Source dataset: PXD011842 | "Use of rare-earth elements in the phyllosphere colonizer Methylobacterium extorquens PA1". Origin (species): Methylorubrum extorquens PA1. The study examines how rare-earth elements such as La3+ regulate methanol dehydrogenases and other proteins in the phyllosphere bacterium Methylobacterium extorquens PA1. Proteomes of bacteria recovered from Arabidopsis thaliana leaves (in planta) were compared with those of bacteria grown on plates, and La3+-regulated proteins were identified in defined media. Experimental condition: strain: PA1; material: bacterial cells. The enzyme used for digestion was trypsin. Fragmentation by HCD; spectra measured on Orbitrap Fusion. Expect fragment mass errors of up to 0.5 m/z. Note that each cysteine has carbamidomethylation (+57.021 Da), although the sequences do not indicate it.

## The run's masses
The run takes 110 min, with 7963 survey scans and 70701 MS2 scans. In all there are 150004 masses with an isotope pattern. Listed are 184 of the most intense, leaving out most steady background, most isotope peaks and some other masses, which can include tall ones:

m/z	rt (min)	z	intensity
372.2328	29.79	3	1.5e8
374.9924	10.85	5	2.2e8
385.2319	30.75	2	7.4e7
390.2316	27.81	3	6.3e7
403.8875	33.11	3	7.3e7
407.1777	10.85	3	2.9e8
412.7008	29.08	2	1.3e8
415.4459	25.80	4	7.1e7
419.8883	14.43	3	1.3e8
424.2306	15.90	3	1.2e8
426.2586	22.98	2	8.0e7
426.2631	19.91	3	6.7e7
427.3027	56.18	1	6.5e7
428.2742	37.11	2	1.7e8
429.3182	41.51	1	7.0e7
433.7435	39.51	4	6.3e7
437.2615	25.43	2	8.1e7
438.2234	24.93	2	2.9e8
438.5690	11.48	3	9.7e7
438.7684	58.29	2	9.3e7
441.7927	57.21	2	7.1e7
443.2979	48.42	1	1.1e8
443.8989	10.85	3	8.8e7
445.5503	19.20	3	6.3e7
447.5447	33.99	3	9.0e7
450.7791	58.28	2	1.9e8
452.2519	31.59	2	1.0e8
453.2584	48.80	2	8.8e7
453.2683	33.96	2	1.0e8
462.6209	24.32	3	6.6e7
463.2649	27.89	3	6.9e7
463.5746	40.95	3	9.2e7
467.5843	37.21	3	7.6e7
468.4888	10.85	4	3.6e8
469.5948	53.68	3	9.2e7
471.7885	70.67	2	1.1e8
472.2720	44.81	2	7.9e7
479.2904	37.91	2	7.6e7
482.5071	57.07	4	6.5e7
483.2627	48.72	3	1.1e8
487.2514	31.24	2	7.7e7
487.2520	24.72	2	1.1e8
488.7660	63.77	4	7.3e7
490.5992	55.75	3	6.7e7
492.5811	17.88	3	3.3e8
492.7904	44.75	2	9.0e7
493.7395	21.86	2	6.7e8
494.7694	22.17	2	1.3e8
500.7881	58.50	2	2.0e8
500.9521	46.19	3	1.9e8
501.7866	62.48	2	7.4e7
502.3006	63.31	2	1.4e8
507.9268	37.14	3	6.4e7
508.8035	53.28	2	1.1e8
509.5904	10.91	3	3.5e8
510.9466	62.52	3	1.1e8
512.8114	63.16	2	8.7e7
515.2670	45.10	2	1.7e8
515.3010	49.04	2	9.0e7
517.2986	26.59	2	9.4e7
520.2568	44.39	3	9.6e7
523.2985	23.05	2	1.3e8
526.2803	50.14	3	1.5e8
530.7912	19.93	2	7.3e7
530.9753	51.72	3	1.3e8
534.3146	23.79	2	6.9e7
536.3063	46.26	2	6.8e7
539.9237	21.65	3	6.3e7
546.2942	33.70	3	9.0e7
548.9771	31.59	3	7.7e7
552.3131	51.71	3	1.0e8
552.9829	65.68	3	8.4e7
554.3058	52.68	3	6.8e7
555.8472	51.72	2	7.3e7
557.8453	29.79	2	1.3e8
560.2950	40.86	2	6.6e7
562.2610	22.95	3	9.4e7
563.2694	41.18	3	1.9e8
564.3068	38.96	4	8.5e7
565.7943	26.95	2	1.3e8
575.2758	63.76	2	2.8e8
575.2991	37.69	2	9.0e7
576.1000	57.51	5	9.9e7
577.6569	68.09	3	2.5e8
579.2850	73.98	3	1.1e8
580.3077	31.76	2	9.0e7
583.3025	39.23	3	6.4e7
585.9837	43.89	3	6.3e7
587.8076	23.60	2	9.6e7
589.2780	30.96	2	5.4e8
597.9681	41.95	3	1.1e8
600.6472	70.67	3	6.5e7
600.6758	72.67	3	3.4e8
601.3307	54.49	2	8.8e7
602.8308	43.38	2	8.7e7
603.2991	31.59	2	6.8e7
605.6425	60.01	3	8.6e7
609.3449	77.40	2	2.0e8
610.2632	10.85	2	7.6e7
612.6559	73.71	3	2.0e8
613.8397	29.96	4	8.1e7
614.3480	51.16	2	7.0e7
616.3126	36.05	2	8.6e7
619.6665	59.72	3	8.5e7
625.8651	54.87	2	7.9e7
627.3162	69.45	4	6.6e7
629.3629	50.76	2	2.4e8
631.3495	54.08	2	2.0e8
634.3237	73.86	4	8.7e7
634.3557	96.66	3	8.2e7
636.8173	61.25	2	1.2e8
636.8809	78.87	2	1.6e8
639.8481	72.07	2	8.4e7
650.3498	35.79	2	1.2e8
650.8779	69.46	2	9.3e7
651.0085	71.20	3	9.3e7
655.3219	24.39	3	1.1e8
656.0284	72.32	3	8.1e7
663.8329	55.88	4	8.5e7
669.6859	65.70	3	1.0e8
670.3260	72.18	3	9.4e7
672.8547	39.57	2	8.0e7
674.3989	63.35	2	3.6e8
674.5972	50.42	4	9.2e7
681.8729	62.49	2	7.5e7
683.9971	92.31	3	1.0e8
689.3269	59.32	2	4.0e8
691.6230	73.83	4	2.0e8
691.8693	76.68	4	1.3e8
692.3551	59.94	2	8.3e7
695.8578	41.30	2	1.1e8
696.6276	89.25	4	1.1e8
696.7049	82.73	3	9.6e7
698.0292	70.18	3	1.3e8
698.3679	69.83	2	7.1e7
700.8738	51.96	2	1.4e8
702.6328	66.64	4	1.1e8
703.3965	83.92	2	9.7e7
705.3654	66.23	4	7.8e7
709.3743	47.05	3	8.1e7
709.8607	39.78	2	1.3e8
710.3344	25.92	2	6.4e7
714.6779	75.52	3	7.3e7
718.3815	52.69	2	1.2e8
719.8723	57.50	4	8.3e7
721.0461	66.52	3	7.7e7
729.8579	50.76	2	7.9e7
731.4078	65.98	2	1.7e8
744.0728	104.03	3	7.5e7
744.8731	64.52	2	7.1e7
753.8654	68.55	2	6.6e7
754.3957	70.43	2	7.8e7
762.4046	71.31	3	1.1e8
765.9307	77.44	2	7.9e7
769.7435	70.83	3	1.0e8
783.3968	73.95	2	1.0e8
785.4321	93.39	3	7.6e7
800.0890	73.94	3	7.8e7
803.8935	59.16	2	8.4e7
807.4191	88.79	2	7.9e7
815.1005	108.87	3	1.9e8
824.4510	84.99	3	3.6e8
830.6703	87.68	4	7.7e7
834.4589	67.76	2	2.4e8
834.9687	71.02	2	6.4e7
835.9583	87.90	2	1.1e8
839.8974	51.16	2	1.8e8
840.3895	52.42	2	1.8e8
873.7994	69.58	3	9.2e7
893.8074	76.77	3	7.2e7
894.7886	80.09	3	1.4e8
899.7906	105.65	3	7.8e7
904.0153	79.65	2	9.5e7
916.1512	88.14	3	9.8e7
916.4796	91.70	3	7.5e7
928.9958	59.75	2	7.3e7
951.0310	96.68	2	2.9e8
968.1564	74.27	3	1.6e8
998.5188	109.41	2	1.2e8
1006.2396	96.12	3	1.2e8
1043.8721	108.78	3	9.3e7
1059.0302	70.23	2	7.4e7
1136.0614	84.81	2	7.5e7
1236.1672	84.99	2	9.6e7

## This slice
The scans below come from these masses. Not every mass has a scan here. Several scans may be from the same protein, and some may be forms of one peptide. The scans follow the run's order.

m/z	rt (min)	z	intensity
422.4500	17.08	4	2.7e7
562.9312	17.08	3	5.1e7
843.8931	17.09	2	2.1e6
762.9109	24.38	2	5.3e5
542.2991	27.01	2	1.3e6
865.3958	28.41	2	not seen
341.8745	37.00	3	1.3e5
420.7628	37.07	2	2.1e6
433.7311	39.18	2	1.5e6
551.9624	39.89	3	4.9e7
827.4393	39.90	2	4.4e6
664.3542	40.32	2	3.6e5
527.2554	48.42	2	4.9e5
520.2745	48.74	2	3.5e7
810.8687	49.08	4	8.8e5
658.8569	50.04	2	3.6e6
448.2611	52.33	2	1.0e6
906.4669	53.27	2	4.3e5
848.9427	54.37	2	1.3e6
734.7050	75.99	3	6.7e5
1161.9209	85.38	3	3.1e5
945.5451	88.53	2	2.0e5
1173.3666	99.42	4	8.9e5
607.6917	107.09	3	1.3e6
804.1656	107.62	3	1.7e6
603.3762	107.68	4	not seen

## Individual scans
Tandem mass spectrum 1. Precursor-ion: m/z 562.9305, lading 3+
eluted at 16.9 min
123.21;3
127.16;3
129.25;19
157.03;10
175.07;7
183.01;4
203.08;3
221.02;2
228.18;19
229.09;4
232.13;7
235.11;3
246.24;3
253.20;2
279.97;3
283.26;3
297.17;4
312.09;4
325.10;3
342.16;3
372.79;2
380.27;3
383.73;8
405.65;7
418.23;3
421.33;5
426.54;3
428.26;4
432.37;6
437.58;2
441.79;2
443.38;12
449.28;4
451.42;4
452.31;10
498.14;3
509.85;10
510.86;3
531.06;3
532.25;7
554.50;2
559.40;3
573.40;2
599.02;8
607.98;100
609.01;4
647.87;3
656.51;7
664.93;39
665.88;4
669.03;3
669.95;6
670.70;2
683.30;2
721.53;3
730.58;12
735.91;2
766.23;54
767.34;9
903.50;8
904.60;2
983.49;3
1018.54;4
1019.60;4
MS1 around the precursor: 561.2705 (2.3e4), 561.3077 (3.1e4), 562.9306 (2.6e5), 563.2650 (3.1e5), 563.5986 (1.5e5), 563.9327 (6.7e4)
Fragment assignments:
- 175.07: y1+ +R
- 232.13: y2+ +G
- 418.23: y4+ +GE
- 532.25: y6+ +GG
- 559.40: y11++
- 607.98: y12++ +P
- 664.93: y13++ +N
- 730.58: y14++ +M
- 157.03: b2+ +GV
- 228.18: b3+ +A
- 129.25: a2+
- 383.73: y8++ or b8-H2O++
- 452.31: y9++ or b9-H2O++
- 509.85: y10++ or b10++
- 766.23: y8+ or y15++
Interpretation: GVAMNPVDHPHGGGEGR (0.99)
Source protein: Large ribosomal subunit protein uL2 (rplB, A9W4Q4, Methylorubrum extorquens)

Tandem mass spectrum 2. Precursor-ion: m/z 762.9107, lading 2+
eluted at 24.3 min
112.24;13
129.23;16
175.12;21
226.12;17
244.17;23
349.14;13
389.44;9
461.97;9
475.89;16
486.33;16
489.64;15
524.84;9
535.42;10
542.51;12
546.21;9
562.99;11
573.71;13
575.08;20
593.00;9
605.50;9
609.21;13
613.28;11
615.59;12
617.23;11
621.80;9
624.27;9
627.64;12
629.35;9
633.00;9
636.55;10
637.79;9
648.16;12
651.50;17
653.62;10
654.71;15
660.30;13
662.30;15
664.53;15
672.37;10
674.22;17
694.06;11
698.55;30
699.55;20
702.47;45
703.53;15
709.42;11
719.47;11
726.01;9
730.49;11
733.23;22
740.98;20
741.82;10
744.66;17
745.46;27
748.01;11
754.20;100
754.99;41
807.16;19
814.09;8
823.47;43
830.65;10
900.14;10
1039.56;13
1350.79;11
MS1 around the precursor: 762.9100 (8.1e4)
Fragment assignments:
- 175.12: y1+ +R
- 349.14: y3+ +SS
- 823.47: y7+
- 1039.56: y9+ +TD
- 719.47: y12++ +NKR
- 486.33: b4+
- 702.47: b6+ +TD
- 1350.79: b12+
- 244.17: y2-H2O+
- 754.20: parent-H2O++
- 703.53: b6+ iso1
Interpretation: SNKRTDTFILSSR (0.99)
Source protein: Large ribosomal subunit protein uL2 (rplB, A9W4Q4, Methylorubrum extorquens)

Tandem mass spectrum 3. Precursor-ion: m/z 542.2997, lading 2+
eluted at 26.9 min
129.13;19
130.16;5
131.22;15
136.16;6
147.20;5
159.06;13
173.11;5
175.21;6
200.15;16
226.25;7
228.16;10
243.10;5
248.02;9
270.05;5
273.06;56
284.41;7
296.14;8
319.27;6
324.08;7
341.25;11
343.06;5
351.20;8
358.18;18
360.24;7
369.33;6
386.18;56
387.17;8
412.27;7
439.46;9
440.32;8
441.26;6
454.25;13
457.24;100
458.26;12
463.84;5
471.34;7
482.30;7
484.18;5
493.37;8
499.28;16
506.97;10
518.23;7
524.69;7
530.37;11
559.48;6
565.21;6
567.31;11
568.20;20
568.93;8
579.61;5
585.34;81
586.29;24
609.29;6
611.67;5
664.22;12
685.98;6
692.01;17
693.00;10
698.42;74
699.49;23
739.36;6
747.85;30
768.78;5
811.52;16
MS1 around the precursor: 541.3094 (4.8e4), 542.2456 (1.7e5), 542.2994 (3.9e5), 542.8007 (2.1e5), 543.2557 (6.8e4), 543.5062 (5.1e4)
Fragment assignments:
- 175.21: y1+ +R
- 360.24: y3+ +QG
- 457.24: y4+ +P
- 585.34: y5+ +Q
- 698.42: y6+ +I
- 811.52: y7+ +L
- 159.06: b2+ +SA
- 273.06: b3+ +N
- 386.18: b4+ +L
- 499.28: b5+ +I
- 567.31: y5-H2O+
- 482.30: b5-NH3+
- 609.29: b6-H2O+
- 131.22: a2+
- 358.18: a4+
- 387.17: b4+ iso1
- 458.26: y4+ iso1
- 586.29: y5+ iso1
- 699.49: y6+ iso1
Interpretation: SANLIQPQGR (0.99)
Source protein: Formate dehydrogenase subunit gamma (BK022_06415, A0A1S1P7W2, Methylorubrum extorquens)

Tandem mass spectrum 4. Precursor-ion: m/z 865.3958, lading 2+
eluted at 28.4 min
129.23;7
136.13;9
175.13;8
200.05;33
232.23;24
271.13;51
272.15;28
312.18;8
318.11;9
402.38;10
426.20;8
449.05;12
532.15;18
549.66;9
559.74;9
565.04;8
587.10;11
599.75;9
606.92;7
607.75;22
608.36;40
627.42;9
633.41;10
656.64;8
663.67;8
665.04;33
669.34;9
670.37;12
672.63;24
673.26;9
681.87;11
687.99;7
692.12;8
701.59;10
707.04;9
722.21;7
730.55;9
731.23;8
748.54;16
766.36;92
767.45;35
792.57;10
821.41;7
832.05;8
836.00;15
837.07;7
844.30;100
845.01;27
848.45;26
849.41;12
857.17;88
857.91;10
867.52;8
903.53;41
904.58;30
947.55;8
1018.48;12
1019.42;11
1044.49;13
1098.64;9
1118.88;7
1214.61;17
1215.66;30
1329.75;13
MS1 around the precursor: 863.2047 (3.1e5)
Compared with scan 1, this peptide measures about 43.01 Da heavier. The peaks in common include scan 1's y1+, y2+, y6+, y11++, y12++, y13++ and y14++. Moved by the same mass: scan 1's b2+ to 200.05, b3+ to 271.13.
Fragment assignments:
- 175.13: y1+ +R
- 232.23: y2+ +G
- 532.15: y6+
- 669.34: y7+ +H
- 766.36: y8+ +P
- 903.53: y9+ +H
- 1018.48: y10+ +D
- 559.74: y11++ +V
- 1214.61: y12+ +P
- 607.75: y12++
- 665.04: y13++ +N
- 730.55: y14++ +M
- 200.05: b2+ +(+43.01)-GV
- 271.13: b3+ +A
- 947.55: b9-NH3+
- 1044.49: b10-NH3+
- 767.45: y8+ iso1
- 904.58: y9+ iso1
Interpretation: (+43.01)-GVAMNPVDHPHGGGEGR (0.80)
Source protein: Large ribosomal subunit protein uL2 (rplB, A9W4Q4, Methylorubrum extorquens), if the peptide is right

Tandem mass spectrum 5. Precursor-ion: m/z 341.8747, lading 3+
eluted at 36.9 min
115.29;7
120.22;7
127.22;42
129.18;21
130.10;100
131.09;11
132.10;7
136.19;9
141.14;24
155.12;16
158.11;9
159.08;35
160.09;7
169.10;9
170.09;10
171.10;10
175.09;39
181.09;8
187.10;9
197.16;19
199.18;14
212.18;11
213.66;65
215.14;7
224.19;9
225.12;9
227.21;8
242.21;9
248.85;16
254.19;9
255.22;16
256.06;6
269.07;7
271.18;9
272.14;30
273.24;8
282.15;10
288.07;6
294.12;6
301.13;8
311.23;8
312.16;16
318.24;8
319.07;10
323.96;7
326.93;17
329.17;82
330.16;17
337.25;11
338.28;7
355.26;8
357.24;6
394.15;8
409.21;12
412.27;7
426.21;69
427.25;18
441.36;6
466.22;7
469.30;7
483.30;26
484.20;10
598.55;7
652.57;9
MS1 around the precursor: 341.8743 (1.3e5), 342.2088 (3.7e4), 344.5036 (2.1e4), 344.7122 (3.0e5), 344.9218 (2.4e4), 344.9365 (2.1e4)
Fragment assignments:
- 175.09: y1+ +R
- 272.14: y2+ +P
- 329.17: y3+ +G
- 426.21: y4+ +P
- 213.66: y4++
- 483.30: y5+ +G
- 355.26: b3+ +KLL
- 271.18: b4++ +W
- 158.11: y1-NH3+
- 312.16: y3-NH3+
- 409.21: y4-NH3+
- 466.22: y5-NH3+
- 224.19: b2-H2O+
- 337.25: b3-H2O+
- 242.21: y5++ or b2+
- 159.08: imm W
- 427.25: y4+ iso1
- 484.20: y5+ iso1
Interpretation: KLLWGPGPR (0.99)
Source protein: ATPase associated with various cellular activities AAA_3 (Mchl_1736, B7KU94, Methylorubrum extorquens)

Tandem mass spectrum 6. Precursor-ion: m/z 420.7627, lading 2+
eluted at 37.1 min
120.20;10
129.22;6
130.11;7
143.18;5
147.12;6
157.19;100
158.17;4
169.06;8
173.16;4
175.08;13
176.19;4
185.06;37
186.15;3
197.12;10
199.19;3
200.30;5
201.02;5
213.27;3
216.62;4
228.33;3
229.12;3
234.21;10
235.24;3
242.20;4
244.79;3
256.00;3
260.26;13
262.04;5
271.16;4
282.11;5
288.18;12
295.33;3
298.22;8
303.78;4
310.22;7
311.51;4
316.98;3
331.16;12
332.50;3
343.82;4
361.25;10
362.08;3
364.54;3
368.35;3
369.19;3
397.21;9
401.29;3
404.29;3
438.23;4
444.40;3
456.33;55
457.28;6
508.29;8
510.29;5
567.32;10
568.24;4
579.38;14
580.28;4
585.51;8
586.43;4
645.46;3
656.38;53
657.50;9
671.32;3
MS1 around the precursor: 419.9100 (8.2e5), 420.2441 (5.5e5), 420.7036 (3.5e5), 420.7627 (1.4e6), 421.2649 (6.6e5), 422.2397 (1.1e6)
Fragment assignments:
- 147.12: y1+ +K
- 260.26: y2+ +L
- 456.33: y4+ +PV
- 585.51: y5+ +E
- 656.38: y6+ +A
- 185.06: b2+ +AL
- 130.11: y1-NH3+
- 242.20: y2-H2O+
- 567.32: y5-H2O+
- 157.19: a2+
- 457.28: y4+ iso1
- 568.24: y5-H2O+ iso1
- 586.43: y5+ iso1
- 657.50: y6+ iso1
Interpretation: ALAEPVLK (0.95)
Source protein: ATPase associated with various cellular activities AAA_3 (Mchl_1736, B7KU94, Methylorubrum extorquens)

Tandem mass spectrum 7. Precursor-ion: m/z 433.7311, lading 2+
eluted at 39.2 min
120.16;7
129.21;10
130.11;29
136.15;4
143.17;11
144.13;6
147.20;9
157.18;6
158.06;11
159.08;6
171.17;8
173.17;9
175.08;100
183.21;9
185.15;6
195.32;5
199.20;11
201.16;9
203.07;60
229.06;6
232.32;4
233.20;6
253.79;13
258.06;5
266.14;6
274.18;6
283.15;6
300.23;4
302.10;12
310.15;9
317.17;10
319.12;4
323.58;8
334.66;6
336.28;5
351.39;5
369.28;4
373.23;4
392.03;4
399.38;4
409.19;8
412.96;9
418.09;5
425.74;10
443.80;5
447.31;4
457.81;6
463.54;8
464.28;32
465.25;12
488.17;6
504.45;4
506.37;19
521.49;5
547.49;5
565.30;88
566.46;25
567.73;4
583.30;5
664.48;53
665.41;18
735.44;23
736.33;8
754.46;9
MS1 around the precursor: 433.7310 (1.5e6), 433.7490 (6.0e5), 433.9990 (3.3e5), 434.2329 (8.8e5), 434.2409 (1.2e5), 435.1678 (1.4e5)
Fragment assignments:
- 317.17: y3+ +AAR
- 464.28: y4+ +F
- 565.30: y5+ +T
- 283.15: y5++
- 664.48: y6+ +V
- 735.44: y7+ +A
- 203.07: b2+ +MA
- 302.10: b3+ +V
- 157.18: y1-H2O+
- 158.06: y1-NH3+
- 300.23: y3-NH3+
- 447.31: y4-NH3+
- 185.15: b2-H2O+
- 274.18: a3+
- 175.08: y1+ or a2+
- 120.16: imm F
- 465.25: y4+ iso1
- 566.46: y5+ iso1
- 665.41: y6+ iso1
- 736.33: y7+ iso1
Interpretation: MAVTFAAR (0.99)
Source protein: ATPase associated with various cellular activities AAA_3 (Mchl_1736, B7KU94, Methylorubrum extorquens)

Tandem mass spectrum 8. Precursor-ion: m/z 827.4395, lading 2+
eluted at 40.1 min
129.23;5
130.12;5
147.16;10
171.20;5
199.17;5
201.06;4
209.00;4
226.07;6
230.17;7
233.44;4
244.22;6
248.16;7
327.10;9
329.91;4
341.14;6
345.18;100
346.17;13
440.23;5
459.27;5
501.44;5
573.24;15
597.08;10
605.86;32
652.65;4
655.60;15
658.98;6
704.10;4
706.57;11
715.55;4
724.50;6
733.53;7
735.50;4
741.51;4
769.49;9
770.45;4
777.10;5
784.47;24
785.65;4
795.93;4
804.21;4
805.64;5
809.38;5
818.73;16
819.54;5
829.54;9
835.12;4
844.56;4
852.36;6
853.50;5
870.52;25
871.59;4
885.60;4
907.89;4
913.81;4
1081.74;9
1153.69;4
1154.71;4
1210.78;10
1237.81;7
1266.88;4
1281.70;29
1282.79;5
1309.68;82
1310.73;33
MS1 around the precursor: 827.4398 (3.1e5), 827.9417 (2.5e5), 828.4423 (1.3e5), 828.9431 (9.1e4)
Fragment assignments:
- 147.16: y1+ +K
- 248.16: y2+ +T
- 345.18: y3+ +P
- 501.44: y5+ +GV
- 784.47: y7+ +PW
- 885.60: y8+ +T
- 1081.74: y10+ +PV
- 733.53: y14++
- 777.10: y15++ +S
- 459.27: b5+
- 573.24: b6+ +N
- 769.49: b8+ +PV
- 870.52: b9+ +T
- 1153.69: b11+ +PW
- 1210.78: b12+ +G
- 605.86: b12++
- 1309.68: b13+ +V
- 655.60: b13++
- 129.23: y1-H2O+
- 230.17: y2-H2O+
- 327.10: y3-H2O+
- 171.20: b2-H2O+
- 852.36: b9-H2O+
- 741.51: a8+
- 1281.70: a13+
- 818.73: parent-H2O++
- 770.45: b8+ iso1
- 785.65: y7+ iso1
- 871.59: b9+ iso1
- 1310.73: b13+ iso1
Interpretation: TSGGRNPVTPWGVPTK (0.99)
Source protein: Large ribosomal subunit protein uL2 (rplB, A9W4Q4, Methylorubrum extorquens)

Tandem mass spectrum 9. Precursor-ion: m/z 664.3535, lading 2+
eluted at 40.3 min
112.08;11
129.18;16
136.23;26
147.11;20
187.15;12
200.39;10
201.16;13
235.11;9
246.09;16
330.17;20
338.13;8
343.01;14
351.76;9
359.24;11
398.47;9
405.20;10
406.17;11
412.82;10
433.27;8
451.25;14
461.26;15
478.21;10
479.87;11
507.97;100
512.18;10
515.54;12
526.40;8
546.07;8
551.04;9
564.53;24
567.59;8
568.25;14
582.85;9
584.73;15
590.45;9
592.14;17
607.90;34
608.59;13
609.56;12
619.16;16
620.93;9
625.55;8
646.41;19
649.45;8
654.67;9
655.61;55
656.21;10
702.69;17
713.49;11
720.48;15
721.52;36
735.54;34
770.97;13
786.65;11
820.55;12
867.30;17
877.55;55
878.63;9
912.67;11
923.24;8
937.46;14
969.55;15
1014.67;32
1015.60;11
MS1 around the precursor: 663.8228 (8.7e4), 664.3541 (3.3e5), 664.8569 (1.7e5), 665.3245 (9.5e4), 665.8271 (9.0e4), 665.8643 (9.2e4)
Fragment assignments:
- 147.11: y1+ +K
- 461.26: y4+ +GQE
- 721.52: y6+ +IF
- 820.55: y7+ +V
- 877.55: y8+ +G
- 1014.67: y9+ +H
- 507.97: y9++
- 564.53: y10++ +I
- 201.16: b2+ +EA
- 451.25: b4+ +IH
- 720.48: b7+ +GVI
- 867.30: b8+ +F
- 129.18: y1-H2O+
- 433.27: b4-H2O+
- 655.61: parent-H2O++
- 878.63: y8+ iso1
- 1015.60: y9+ iso1
Interpretation: EAIHGVIFGQEK (0.99)
Source protein: ATPase associated with various cellular activities AAA_3 (Mchl_1736, B7KU94, Methylorubrum extorquens)

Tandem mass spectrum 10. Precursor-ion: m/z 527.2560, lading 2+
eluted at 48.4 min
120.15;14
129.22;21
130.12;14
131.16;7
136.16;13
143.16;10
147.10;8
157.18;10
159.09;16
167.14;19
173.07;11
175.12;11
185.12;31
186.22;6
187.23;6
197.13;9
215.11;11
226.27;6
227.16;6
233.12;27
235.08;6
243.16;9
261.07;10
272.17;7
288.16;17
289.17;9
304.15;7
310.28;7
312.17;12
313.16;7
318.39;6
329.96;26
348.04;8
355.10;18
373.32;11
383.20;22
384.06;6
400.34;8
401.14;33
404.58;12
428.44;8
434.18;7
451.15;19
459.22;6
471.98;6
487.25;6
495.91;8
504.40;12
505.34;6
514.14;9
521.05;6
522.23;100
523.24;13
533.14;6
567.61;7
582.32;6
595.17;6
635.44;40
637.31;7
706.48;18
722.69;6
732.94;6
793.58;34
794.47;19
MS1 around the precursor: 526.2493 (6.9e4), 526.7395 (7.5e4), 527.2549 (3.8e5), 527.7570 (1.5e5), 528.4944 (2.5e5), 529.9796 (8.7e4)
Fragment assignments:
- 175.12: y1+ +R
- 304.15: y2+ +E
- 451.15: y3+ +F
- 522.23: y4+ +A
- 635.44: y5+ +I
- 318.39: y5++
- 706.48: y6+ +A
- 793.58: y7+ +S
- 261.07: b2+ +EM
- 348.04: b3+ +S
- 157.18: y1-H2O+
- 434.18: y3-NH3+
- 243.16: b2-H2O+
- 401.14: b4-H2O+
- 514.14: b5-H2O+
- 233.12: a2+
- 120.15: imm F
- 523.24: y4+ iso1
- 794.47: y7+ iso1
Interpretation: EMSAIAFER (0.99)
Source protein: Uncharacterized protein (KEC54_25260, A0AAX3WGH4, Methylorubrum extorquens)

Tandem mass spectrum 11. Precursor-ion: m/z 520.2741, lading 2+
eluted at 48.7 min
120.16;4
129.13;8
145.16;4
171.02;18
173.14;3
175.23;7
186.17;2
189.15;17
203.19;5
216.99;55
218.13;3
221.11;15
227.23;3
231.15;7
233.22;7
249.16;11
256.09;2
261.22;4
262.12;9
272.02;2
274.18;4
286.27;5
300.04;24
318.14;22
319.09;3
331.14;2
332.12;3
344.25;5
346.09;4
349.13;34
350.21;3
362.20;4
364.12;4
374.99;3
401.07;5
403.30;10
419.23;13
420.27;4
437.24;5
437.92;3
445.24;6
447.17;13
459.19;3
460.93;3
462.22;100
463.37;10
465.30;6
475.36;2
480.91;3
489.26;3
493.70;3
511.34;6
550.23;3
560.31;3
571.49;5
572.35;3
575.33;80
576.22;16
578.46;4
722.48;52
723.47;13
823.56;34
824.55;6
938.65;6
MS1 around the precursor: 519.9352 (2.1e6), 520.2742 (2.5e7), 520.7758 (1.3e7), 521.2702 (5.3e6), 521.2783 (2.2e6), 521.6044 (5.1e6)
Against scan 2, this peptide measures about 485.27 Da lighter. The peaks in common include scan 2's y1+, y3+ and y7+. Moved by the same mass: that scan's b6+ to 216.99 (b2+ here).
Fragment assignments:
- 175.23: y1+ +R
- 262.12: y2+ +S
- 349.13: y3+ +S
- 462.22: y4+ +L
- 575.33: y5+ +I
- 722.48: y6+ +F
- 823.56: y7+ +T
- 216.99: b2+ +TD
- 318.14: b3+ +T
- 465.30: b4+ +F
- 331.14: y3-H2O+
- 332.12: y3-NH3+
- 445.24: y4-NH3+
- 403.30: y7-H2O++
- 300.04: b3-H2O+
- 447.17: b4-H2O+
- 560.31: b5-H2O+
- 189.15: a2+
- 550.23: a5+
- 120.16: imm F
- 350.21: y3+ iso1
- 463.37: y4+ iso1
- 576.22: y5+ iso1
- 723.47: y6+ iso1
- 824.55: y7+ iso1
Interpretation: TDTFILSSR (0.99)
Source protein: Large ribosomal subunit protein uL2 (rplB, A9W4Q4, Methylorubrum extorquens)

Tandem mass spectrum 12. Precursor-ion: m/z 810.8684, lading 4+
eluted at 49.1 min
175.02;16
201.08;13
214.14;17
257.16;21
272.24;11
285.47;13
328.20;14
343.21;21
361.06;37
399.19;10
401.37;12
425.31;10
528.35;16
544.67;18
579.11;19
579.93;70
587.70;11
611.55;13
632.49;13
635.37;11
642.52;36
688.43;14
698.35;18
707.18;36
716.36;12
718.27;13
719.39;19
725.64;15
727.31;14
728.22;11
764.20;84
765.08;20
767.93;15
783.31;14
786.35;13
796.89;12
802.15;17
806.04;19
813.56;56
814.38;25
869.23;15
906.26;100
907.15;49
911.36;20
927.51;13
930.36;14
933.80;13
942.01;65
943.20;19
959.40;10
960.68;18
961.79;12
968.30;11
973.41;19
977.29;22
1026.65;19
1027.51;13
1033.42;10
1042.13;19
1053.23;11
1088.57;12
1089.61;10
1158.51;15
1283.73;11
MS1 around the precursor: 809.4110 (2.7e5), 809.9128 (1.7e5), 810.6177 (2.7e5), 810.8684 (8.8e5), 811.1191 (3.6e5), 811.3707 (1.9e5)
Fragment assignments:
- 175.02: y1+ +R
- 425.31: y3+ +HL
- 911.36: y7+
- 1283.73: y11+
- 642.52: y11++
- 906.26: y16++
- 977.29: y18++ +AA
- 361.06: b4+
- 688.43: b7+ +PTE
- 973.41: b10+ +DGL
- 1088.57: b11+ +D
- 214.14: b3-H2O+
- 764.20: y13++ or y6-H2O+
- 813.56: y23+++ or y14++
- 1089.61: b11+ iso1
Interpretation: SGSEPTEDGLDAEAAGQVNEGTVDEGHYHLR (0.90)
Source protein: KaiB domain protein (Mchl_4477, B7KP01, Methylorubrum extorquens)

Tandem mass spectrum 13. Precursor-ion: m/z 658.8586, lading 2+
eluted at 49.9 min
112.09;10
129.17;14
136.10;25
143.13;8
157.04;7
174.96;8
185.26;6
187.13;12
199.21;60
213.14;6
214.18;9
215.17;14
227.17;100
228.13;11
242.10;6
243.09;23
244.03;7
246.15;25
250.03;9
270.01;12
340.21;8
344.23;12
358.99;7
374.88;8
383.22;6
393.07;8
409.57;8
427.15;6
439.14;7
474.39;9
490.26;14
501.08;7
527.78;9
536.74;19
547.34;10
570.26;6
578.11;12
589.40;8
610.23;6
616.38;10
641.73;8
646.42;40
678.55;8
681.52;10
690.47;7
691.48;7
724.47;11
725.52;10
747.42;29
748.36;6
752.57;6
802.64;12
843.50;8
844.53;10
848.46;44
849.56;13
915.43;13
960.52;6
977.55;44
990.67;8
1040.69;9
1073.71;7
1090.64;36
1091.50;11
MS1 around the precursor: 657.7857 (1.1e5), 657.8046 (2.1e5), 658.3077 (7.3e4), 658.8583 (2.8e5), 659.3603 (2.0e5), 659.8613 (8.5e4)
Fragment assignments:
- 246.15: y2+ +AR
- 490.26: y4+ +ED
- 589.40: y5+ +V
- 646.42: y6+ +G
- 747.42: y7+ +T
- 848.46: y8+ +T
- 977.55: y9+ +E
- 1090.64: y10+ +I
- 227.17: b2+ +IL
- 340.21: b3+ +I
- 570.26: b5+ +ET
- 344.23: y3-NH3+
- 960.52: y9-NH3+
- 1073.71: y10-NH3+
- 199.21: a2+
- 748.36: y7+ iso1
- 849.56: y8+ iso1
- 1091.50: y10+ iso1
Interpretation: ILIETTGVEDAR (0.99)
Source protein: ATPase associated with various cellular activities AAA_3 (Mchl_1736, B7KU94, Methylorubrum extorquens)

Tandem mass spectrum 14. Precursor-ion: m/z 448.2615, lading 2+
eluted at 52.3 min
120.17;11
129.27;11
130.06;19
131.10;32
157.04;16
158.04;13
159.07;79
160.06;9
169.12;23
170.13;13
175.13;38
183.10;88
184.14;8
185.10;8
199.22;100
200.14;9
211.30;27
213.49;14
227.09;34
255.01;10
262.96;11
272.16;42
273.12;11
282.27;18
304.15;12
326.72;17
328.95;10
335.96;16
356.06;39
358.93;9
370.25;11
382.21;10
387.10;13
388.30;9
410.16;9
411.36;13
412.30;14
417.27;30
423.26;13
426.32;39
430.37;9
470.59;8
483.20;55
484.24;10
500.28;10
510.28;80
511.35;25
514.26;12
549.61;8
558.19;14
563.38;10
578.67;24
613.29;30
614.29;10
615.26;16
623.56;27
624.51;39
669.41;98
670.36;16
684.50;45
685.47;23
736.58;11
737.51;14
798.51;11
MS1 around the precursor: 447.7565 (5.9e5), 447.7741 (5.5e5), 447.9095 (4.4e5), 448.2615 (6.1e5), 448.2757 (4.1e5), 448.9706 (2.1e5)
Against scan 5, this peptide measures about 128.09 Da lighter. The peaks in common include that scan's y1+, y2+, y4+ and y5+. Moved by the same mass: that scan's b3+ to 227.09 (b2+ here).
Fragment assignments:
- 175.13: y1+ +R
- 272.16: y2+ +P
- 426.32: y4+ +PG
- 483.20: y5+ +G
- 669.41: y6+ +W
- 227.09: b2+ +LL
- 624.51: b6+
- 157.04: y1-H2O+
- 199.22: a2+
- 159.07: imm W
- 484.24: y5+ iso1
- 670.36: y6+ iso1
Interpretation: LLWGPGPR (0.99)
Source protein: ATPase associated with various cellular activities AAA_3 (Mchl_1736, B7KU94, Methylorubrum extorquens)

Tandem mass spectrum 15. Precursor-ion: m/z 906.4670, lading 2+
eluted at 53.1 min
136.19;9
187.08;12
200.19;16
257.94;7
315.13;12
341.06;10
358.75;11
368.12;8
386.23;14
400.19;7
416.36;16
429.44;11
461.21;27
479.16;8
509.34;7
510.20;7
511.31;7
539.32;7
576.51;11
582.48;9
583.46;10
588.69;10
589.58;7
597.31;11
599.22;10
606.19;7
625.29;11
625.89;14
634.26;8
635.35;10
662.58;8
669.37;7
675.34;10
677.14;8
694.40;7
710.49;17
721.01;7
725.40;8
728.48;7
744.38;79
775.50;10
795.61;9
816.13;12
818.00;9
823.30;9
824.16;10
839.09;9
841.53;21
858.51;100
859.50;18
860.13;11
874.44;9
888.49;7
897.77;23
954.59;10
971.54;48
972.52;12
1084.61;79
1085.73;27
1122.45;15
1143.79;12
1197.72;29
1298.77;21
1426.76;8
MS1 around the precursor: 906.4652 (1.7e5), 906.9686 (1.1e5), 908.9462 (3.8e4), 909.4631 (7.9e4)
Fragment assignments:
- 461.21: y4+
- 576.51: y5+ +D
- 744.38: y7+ +PA
- 858.51: y8+ +N
- 971.54: y9+ +I
- 1084.61: y10+ +L
- 1197.72: y11+ +I
- 1298.77: y12+ +T
- 1426.76: y13+ +Q
- 200.19: b2+ +AQ
- 386.23: b4+ +GE
- 728.48: b7+ +QTI
- 841.53: b8+ +L
- 954.59: b9+ +I
- 368.12: b4-H2O+
- 597.31: b6-H2O+
- 710.49: b7-H2O+
- 897.77: parent-H2O++
- 859.50: y8+ iso1
- 972.52: y9+ iso1
- 1085.73: y10+ iso1
Interpretation: AQGEQTILINPADAQSR (0.99)
Source protein: Molybdopterin oxidoreductase family protein (KEC54_10580, A0AAX3WN10, Methylorubrum extorquens)

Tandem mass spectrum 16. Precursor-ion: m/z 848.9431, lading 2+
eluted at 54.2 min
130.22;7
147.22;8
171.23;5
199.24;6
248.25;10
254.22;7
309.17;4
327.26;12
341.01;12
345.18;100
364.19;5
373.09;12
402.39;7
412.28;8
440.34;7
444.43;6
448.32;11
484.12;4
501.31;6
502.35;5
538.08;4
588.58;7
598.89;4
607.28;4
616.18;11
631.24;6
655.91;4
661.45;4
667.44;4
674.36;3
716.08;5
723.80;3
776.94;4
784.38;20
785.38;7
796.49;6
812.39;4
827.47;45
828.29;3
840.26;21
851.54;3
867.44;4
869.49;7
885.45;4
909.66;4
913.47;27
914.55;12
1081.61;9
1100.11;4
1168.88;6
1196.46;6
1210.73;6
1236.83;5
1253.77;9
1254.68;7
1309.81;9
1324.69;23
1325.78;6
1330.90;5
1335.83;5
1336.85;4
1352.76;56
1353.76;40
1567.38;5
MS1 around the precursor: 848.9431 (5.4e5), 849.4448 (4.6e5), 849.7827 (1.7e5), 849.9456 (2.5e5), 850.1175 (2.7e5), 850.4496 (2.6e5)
Relative to scan 8, this peptide measures about 43.01 Da heavier. Shared peaks include scan 8's y1+, y2+, y3+, y5+, y7+, y10+ and y15++. Moved by the same mass: that scan's b6+ to 616.18, b8+ to 812.39, b9+ to 913.47, b11+ to 1196.46, b12+ to 1253.77.
Fragment assignments:
- 147.22: y1+ +K
- 248.25: y2+ +T
- 345.18: y3+ +P
- 444.43: y4+ +V
- 501.31: y5+ +G
- 784.38: y7+ +PW
- 1081.61: y10+ +PVT
- 776.94: y15++
- 616.18: b6+
- 812.39: b8+ +PV
- 913.47: b9+ +T
- 1196.46: b11+ +PW
- 1253.77: b12+ +G
- 1352.76: b13+ +V
- 130.22: y1-NH3+
- 327.26: y3-H2O+
- 867.44: y8-H2O+
- 448.32: b9-H2O++
- 1335.83: b13-NH3+
- 1324.69: a13+
- 840.26: parent-H2O++
- 785.38: y7+ iso1
- 914.55: b9+ iso1
- 1254.68: b12+ iso1
- 1336.85: b13-NH3+ iso1
- 1353.76: b13+ iso1
Interpretation: (+43.01)-TSGGRNPVTPWGVPTK (0.85)
Source protein: Large ribosomal subunit protein uL2 (rplB, A9W4Q4, Methylorubrum extorquens)

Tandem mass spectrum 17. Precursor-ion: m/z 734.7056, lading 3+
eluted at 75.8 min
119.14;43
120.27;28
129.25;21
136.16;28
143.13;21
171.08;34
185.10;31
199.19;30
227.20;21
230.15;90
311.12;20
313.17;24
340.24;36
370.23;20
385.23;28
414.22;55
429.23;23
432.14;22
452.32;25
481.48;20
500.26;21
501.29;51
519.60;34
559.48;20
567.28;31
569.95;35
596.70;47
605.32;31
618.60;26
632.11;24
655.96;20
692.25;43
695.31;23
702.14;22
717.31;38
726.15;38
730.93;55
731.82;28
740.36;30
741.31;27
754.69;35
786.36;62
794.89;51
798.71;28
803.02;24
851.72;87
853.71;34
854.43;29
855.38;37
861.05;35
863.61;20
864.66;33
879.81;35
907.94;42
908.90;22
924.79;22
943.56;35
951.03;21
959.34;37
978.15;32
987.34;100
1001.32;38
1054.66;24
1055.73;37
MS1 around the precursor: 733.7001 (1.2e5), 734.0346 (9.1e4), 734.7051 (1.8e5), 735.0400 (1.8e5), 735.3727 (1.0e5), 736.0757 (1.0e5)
Fragment assignments:
- 432.14: y4+
- 717.31: y7+ +VSV
- 864.66: y8+ +F
- 1001.32: y9+ +H
- 695.31: y12++ +MQE
- 730.93: y13++ +A
- 794.89: y14++ +Q
- 851.72: y15++ +L
- 907.94: y16++ +L
- 943.56: y17++ +A
- 987.34: y18++ +S
- 230.15: b2+ +TQ
- 501.29: b5+ +SAL
- 370.23: b4-H2O+
Interpretation: TQSALLQAMQEHFVSVAGER (0.99)
Source protein: ATPase associated with various cellular activities AAA_3 (Mchl_1736, B7KU94, Methylorubrum extorquens)

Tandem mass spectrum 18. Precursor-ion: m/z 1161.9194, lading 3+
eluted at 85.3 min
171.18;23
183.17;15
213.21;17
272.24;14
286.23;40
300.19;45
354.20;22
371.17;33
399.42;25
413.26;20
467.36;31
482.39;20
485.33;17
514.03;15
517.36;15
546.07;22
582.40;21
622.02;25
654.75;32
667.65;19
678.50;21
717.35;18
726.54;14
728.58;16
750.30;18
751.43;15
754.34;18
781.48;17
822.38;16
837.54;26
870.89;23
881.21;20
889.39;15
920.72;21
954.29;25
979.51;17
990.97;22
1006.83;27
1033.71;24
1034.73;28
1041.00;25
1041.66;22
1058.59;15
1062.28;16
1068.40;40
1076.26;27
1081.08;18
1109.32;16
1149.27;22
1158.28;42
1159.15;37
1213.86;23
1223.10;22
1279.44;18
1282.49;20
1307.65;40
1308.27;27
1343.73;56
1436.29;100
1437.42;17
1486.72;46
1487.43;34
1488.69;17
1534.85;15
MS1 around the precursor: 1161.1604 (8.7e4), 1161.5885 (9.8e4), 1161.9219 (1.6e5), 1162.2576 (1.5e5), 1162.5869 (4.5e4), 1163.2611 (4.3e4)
Fragment assignments:
- 750.30: y7+
- 837.54: y8+ +S
- 1033.71: y10+ +PV
- 517.36: y10++
- 667.65: y13++ +NAN(+0.98)
- 920.72: y17++
- 1081.08: y20++ +IHA
- 1158.28: y22++ +PG
- 1279.44: y24++ +IE
- 1307.65: y25++ +G
- 1436.29: y28++ +GEA
- 1486.72: y29++ +T
- 171.18: b2+ +LG
- 300.19: b3+ +E
- 399.42: b4+ +V
- 1076.26: b21++
- 1149.27: y22-H2O++
- 1213.86: y23-H2O++
- 781.48: b8-H2O+
- 272.24: a3+
- 870.89: b18-H2O++ or b9+
Interpretation: LGEVLTGEAGIEPGIHALMVYNAN(+0.98)PVSNSTETAK (0.40); LGEVLTGEAGIEPGIHALMVYN(+0.98)ANPVSNSTETAK (0.35)
Source protein: Molybdopterin oxidoreductase family protein (KEC54_10580, A0AAX3WN10, Methylorubrum extorquens), if the peptide is right

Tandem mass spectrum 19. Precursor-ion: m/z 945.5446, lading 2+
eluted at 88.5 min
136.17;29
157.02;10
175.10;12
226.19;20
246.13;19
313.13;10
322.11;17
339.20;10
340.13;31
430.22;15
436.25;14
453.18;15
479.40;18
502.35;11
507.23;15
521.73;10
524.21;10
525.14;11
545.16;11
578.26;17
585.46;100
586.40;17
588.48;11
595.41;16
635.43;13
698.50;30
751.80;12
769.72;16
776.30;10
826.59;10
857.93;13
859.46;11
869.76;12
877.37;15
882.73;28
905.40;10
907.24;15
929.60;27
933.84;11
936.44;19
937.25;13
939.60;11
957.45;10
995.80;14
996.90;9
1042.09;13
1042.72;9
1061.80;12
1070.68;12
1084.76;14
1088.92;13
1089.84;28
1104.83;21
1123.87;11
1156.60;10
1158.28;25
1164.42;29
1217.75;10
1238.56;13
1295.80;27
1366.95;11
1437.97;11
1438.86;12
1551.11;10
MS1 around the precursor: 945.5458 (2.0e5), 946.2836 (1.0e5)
Fragment assignments:
- 175.10: y1+ +R
- 585.46: y5+
- 698.50: y6+ +I
- 769.72: y7+ +A
- 882.73: y8+ +L
- 995.80: y9+ +I
- 1123.87: y10+ +Q
- 1238.56: y11+ +D
- 1295.80: y12+ +G
- 1366.95: y13+ +A
- 1437.97: y14+ +A
- 1551.11: y15+ +L
- 776.30: y15++
- 340.13: b3+ +NPQ
- 453.18: b4+ +L
- 524.21: b5+ +A
- 595.41: b6+ +A
- 322.11: b3-H2O+
- 436.25: b4-NH3+
- 507.23: b5-NH3+
- 578.26: b6-NH3+
- 635.43: b7-NH3+
- 877.37: b9-H2O+
- 936.44: parent-H2O++
- 586.40: y5+ iso1
- 996.90: y9+ iso1
- 1438.86: y14+ iso1
Interpretation: NPQLAAGDQILAIPTLVR (0.99)
Source protein: KaiB domain protein (Mchl_4477, B7KP01, Methylorubrum extorquens)

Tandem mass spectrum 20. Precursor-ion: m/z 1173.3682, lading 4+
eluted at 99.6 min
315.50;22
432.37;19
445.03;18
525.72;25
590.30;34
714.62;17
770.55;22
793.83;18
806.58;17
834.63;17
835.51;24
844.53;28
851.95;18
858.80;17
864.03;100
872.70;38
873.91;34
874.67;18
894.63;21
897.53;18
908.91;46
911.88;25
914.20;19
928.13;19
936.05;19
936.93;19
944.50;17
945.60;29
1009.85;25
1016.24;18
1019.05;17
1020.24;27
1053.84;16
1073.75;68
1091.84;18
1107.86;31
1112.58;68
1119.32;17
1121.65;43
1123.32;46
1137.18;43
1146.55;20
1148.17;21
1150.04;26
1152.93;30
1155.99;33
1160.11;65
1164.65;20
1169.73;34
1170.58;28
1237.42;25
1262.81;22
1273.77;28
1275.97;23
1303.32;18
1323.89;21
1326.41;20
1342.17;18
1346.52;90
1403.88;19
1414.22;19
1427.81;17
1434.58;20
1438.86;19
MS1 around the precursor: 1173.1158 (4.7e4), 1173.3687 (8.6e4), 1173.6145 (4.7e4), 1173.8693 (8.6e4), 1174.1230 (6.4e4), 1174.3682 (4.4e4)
Fragment assignments: no ion series assigned
Interpretation: no reliable match

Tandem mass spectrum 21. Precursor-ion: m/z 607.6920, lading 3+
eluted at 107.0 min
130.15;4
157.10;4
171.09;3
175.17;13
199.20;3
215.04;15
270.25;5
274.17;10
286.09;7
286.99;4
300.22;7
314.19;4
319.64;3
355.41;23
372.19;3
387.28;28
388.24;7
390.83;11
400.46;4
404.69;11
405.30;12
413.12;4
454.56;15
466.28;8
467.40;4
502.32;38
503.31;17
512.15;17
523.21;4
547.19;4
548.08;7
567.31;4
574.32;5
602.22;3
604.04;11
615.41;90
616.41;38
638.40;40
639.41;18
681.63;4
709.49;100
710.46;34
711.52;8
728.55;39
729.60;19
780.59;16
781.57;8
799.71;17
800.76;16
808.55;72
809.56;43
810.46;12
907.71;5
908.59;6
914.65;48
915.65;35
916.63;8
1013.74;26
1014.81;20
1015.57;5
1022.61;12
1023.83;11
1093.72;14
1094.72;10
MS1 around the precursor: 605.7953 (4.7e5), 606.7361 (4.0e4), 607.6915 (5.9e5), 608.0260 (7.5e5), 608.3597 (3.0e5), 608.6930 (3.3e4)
Fragment assignments:
- 175.17: y1+ +R
- 274.17: y2+ +V
- 387.28: y3+ +L
- 502.32: y4+ +D
- 615.41: y5+ +L
- 728.55: y6+ +I
- 799.71: y7+ +A
- 400.46: y7++
- 914.65: y8+ +D
- 1013.74: y9+ +V
- 270.25: b2+ +RL
- 466.28: b4+ +PV
- 638.40: b6+ +GD
- 709.49: b7+ +A
- 355.41: b7++
- 808.55: b8+ +V
- 404.69: b8++
- 907.71: b9+ +V
- 454.56: b9++
- 1022.61: b10+ +D
- 512.15: b10++
- 1093.72: b11+ +A
- 604.04: b12++ +I
- 157.10: y1-H2O+
- 388.24: y3+ iso1
- 503.31: y4+ iso1
- 616.41: y5+ iso1
- 639.41: b6+ iso1
- 710.46: b7+ iso1
- 729.60: y6+ iso1
- 809.56: b8+ iso1
- 915.65: y8+ iso1
- 1014.81: y9+ iso1
- 1094.72: b11+ iso1
Interpretation: RLPVGDAVVDAILDLVR (0.99)
Source protein: ATPase associated with various cellular activities AAA_3 (Mchl_1736, B7KU94, Methylorubrum extorquens)

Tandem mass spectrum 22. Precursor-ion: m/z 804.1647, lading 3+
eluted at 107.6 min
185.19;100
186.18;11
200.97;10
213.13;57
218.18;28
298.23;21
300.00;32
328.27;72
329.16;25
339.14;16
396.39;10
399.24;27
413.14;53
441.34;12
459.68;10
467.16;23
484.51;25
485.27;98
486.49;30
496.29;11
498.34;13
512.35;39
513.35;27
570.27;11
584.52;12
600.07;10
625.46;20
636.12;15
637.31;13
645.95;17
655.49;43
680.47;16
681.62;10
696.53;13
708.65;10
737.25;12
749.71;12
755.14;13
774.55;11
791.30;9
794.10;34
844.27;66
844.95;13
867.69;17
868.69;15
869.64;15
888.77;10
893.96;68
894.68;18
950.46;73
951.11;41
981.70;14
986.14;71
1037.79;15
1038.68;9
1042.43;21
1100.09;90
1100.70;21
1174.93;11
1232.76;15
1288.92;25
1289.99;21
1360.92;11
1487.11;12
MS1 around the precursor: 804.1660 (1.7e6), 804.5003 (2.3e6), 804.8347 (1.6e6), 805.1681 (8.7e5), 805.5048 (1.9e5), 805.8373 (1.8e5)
Fragment assignments:
- 218.18: y2+ +AK
- 485.27: y5+ +PGL
- 300.00: y6++ +L
- 655.49: y7+ +G
- 867.69: y9+ +LV
- 1037.79: y11+ +GL
- 1288.92: y14+ +GGH
- 680.47: y15++ +A
- 737.25: y16++ +L
- 844.27: y18++ +TI
- 893.96: y19++ +V
- 950.46: y20++ +L
- 1042.43: y22++ +LA
- 1100.09: y23++ +D
- 213.13: b2+ +IV
- 328.27: b3+ +D
- 441.34: b4+ +L
- 512.35: b5+ +A
- 625.46: b6+ +L
- 185.19: a2+
- 696.53: a7+
- 1038.68: y11+ iso1
- 1289.99: y14+ iso1
Interpretation: IVDLALVTILAGGHGLLVGLPGLAK (0.99)
Source protein: ATPase associated with various cellular activities AAA_3 (Mchl_1736, B7KU94, Methylorubrum extorquens)

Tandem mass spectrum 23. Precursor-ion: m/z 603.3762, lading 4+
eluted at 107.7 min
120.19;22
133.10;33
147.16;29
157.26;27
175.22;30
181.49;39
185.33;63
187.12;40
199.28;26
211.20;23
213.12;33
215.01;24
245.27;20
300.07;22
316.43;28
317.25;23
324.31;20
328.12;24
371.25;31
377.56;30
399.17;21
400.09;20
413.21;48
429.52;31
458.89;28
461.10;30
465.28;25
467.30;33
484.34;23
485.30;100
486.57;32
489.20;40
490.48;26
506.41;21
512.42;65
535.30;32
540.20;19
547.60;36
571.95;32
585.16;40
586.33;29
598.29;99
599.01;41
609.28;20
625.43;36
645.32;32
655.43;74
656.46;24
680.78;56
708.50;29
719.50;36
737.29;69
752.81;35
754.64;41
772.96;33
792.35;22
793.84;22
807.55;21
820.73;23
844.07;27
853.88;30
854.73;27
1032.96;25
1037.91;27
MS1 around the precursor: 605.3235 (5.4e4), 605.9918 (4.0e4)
The same neutral mass as scan 22, in a different charge state and at about the same time. The peaks in common include scan 22's b5+, b6+, y5+, y7+, y11+, y15++, y16++ and y18++.
Fragment assignments:
- 147.16: y1+ +K
- 485.30: y5+
- 598.29: y6+ +L
- 655.43: y7+ +G
- 754.64: y8+ +V
- 1037.91: y11+ +GLL
- 645.32: y14++ +GGH
- 680.78: y15++ +A
- 737.29: y16++ +L
- 793.84: y17++ +I
- 844.07: y18++ +T
- 213.12: b2+ +IV
- 328.12: b3+ +D
- 512.42: b5+ +LA
- 625.43: b6+ +L
- 772.96: b16++
- 467.30: y5-H2O+
- 807.55: b8-H2O+
- 185.33: a2+
- 484.34: a5+
- 300.07: a3+ or y6++
- 599.01: parent-H2O++++
- 656.46: y7+ iso1
Interpretation: IVDLALVTILAGGHGLLVGLPGLAK (0.99)
Source protein: ATPase associated with various cellular activities AAA_3 (Mchl_1736, B7KU94, Methylorubrum extorquens)

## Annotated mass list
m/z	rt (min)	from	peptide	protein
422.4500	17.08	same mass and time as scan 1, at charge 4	GVAMNPVDHPHGGGEGR	rplB
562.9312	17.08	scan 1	GVAMNPVDHPHGGGEGR	rplB
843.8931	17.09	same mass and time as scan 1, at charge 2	GVAMNPVDHPHGGGEGR	rplB
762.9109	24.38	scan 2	SNKRTDTFILSSR	rplB
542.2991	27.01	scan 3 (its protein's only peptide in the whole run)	SANLIQPQGR	Formate dehydrogenase subunit gamma (A0A1S1P7W2) (rests on one peptide)
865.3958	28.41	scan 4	(+43.01)-GVAMNPVDHPHGGGEGR (uncertain)	rplB, if the peptide is right
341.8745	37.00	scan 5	KLLWGPGPR	ATPase associated with various cellular activities AAA_3 (B7KU94)
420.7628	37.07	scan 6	ALAEPVLK	ATPase associated with various cellular activities AAA_3 (B7KU94)
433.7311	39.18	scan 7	MAVTFAAR	ATPase associated with various cellular activities AAA_3 (B7KU94)
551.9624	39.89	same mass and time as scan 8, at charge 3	TSGGRNPVTPWGVPTK	rplB
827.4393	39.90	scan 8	TSGGRNPVTPWGVPTK	rplB
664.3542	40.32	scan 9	EAIHGVIFGQEK	ATPase associated with various cellular activities AAA_3 (B7KU94)
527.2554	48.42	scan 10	EMSAIAFER	Uncharacterized protein (A0AAX3WGH4)
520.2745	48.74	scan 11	TDTFILSSR	rplB
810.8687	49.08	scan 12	SGSEPTEDGLDAEAAGQVNEGTVDEGHYHLR	KaiB domain protein (B7KP01)
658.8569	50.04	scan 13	ILIETTGVEDAR	ATPase associated with various cellular activities AAA_3 (B7KU94)
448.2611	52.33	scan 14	LLWGPGPR	ATPase associated with various cellular activities AAA_3 (B7KU94)
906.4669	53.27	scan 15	AQGEQTILINPADAQSR	Molybdopterin oxidoreductase family protein (A0AAX3WN10)
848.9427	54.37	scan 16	(+43.01)-TSGGRNPVTPWGVPTK	rplB
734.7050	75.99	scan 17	TQSALLQAMQEHFVSVAGER	ATPase associated with various cellular activities AAA_3 (B7KU94)
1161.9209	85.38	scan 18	LGEVLTGEAGIEPGIHALMVYNAN(+0.98)PVSNSTETAK (only a guess)	Molybdopterin oxidoreductase family protein (A0AAX3WN10), if the peptide is right
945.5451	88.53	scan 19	NPQLAAGDQILAIPTLVR	KaiB domain protein (B7KP01)
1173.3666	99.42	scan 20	no label	-
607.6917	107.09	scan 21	RLPVGDAVVDAILDLVR	ATPase associated with various cellular activities AAA_3 (B7KU94)
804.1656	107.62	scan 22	IVDLALVTILAGGHGLLVGLPGLAK	ATPase associated with various cellular activities AAA_3 (B7KU94)
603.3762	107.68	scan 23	IVDLALVTILAGGHGLLVGLPGLAK	ATPase associated with various cellular activities AAA_3 (B7KU94)

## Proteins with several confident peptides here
- Scans 1, 2, 8, 11 and 16: 4 peptides of Large ribosomal subunit protein uL2 (rplB, A9W4Q4, Methylorubrum extorquens). These scans cover residues 223-255 and 261-273 of its 278 residues. Scan 4 may belong here too.
- Scans 5, 6, 7, 9, 13, 14, 17, 21, 22 and 23: 9 peptides of ATPase associated with various cellular activities AAA_3 (Mchl_1736, B7KU94, Methylorubrum extorquens). These scans cover residues 33-69, 138-157, 206-217, 236-252, 266-274, 302-309 and 312-319 of its 336 residues.
- Scans 12 and 19: 2 peptides of KaiB domain protein (Mchl_4477, B7KP01, Methylorubrum extorquens). These scans cover residues 2-32 and 71-88 of its 130 residues.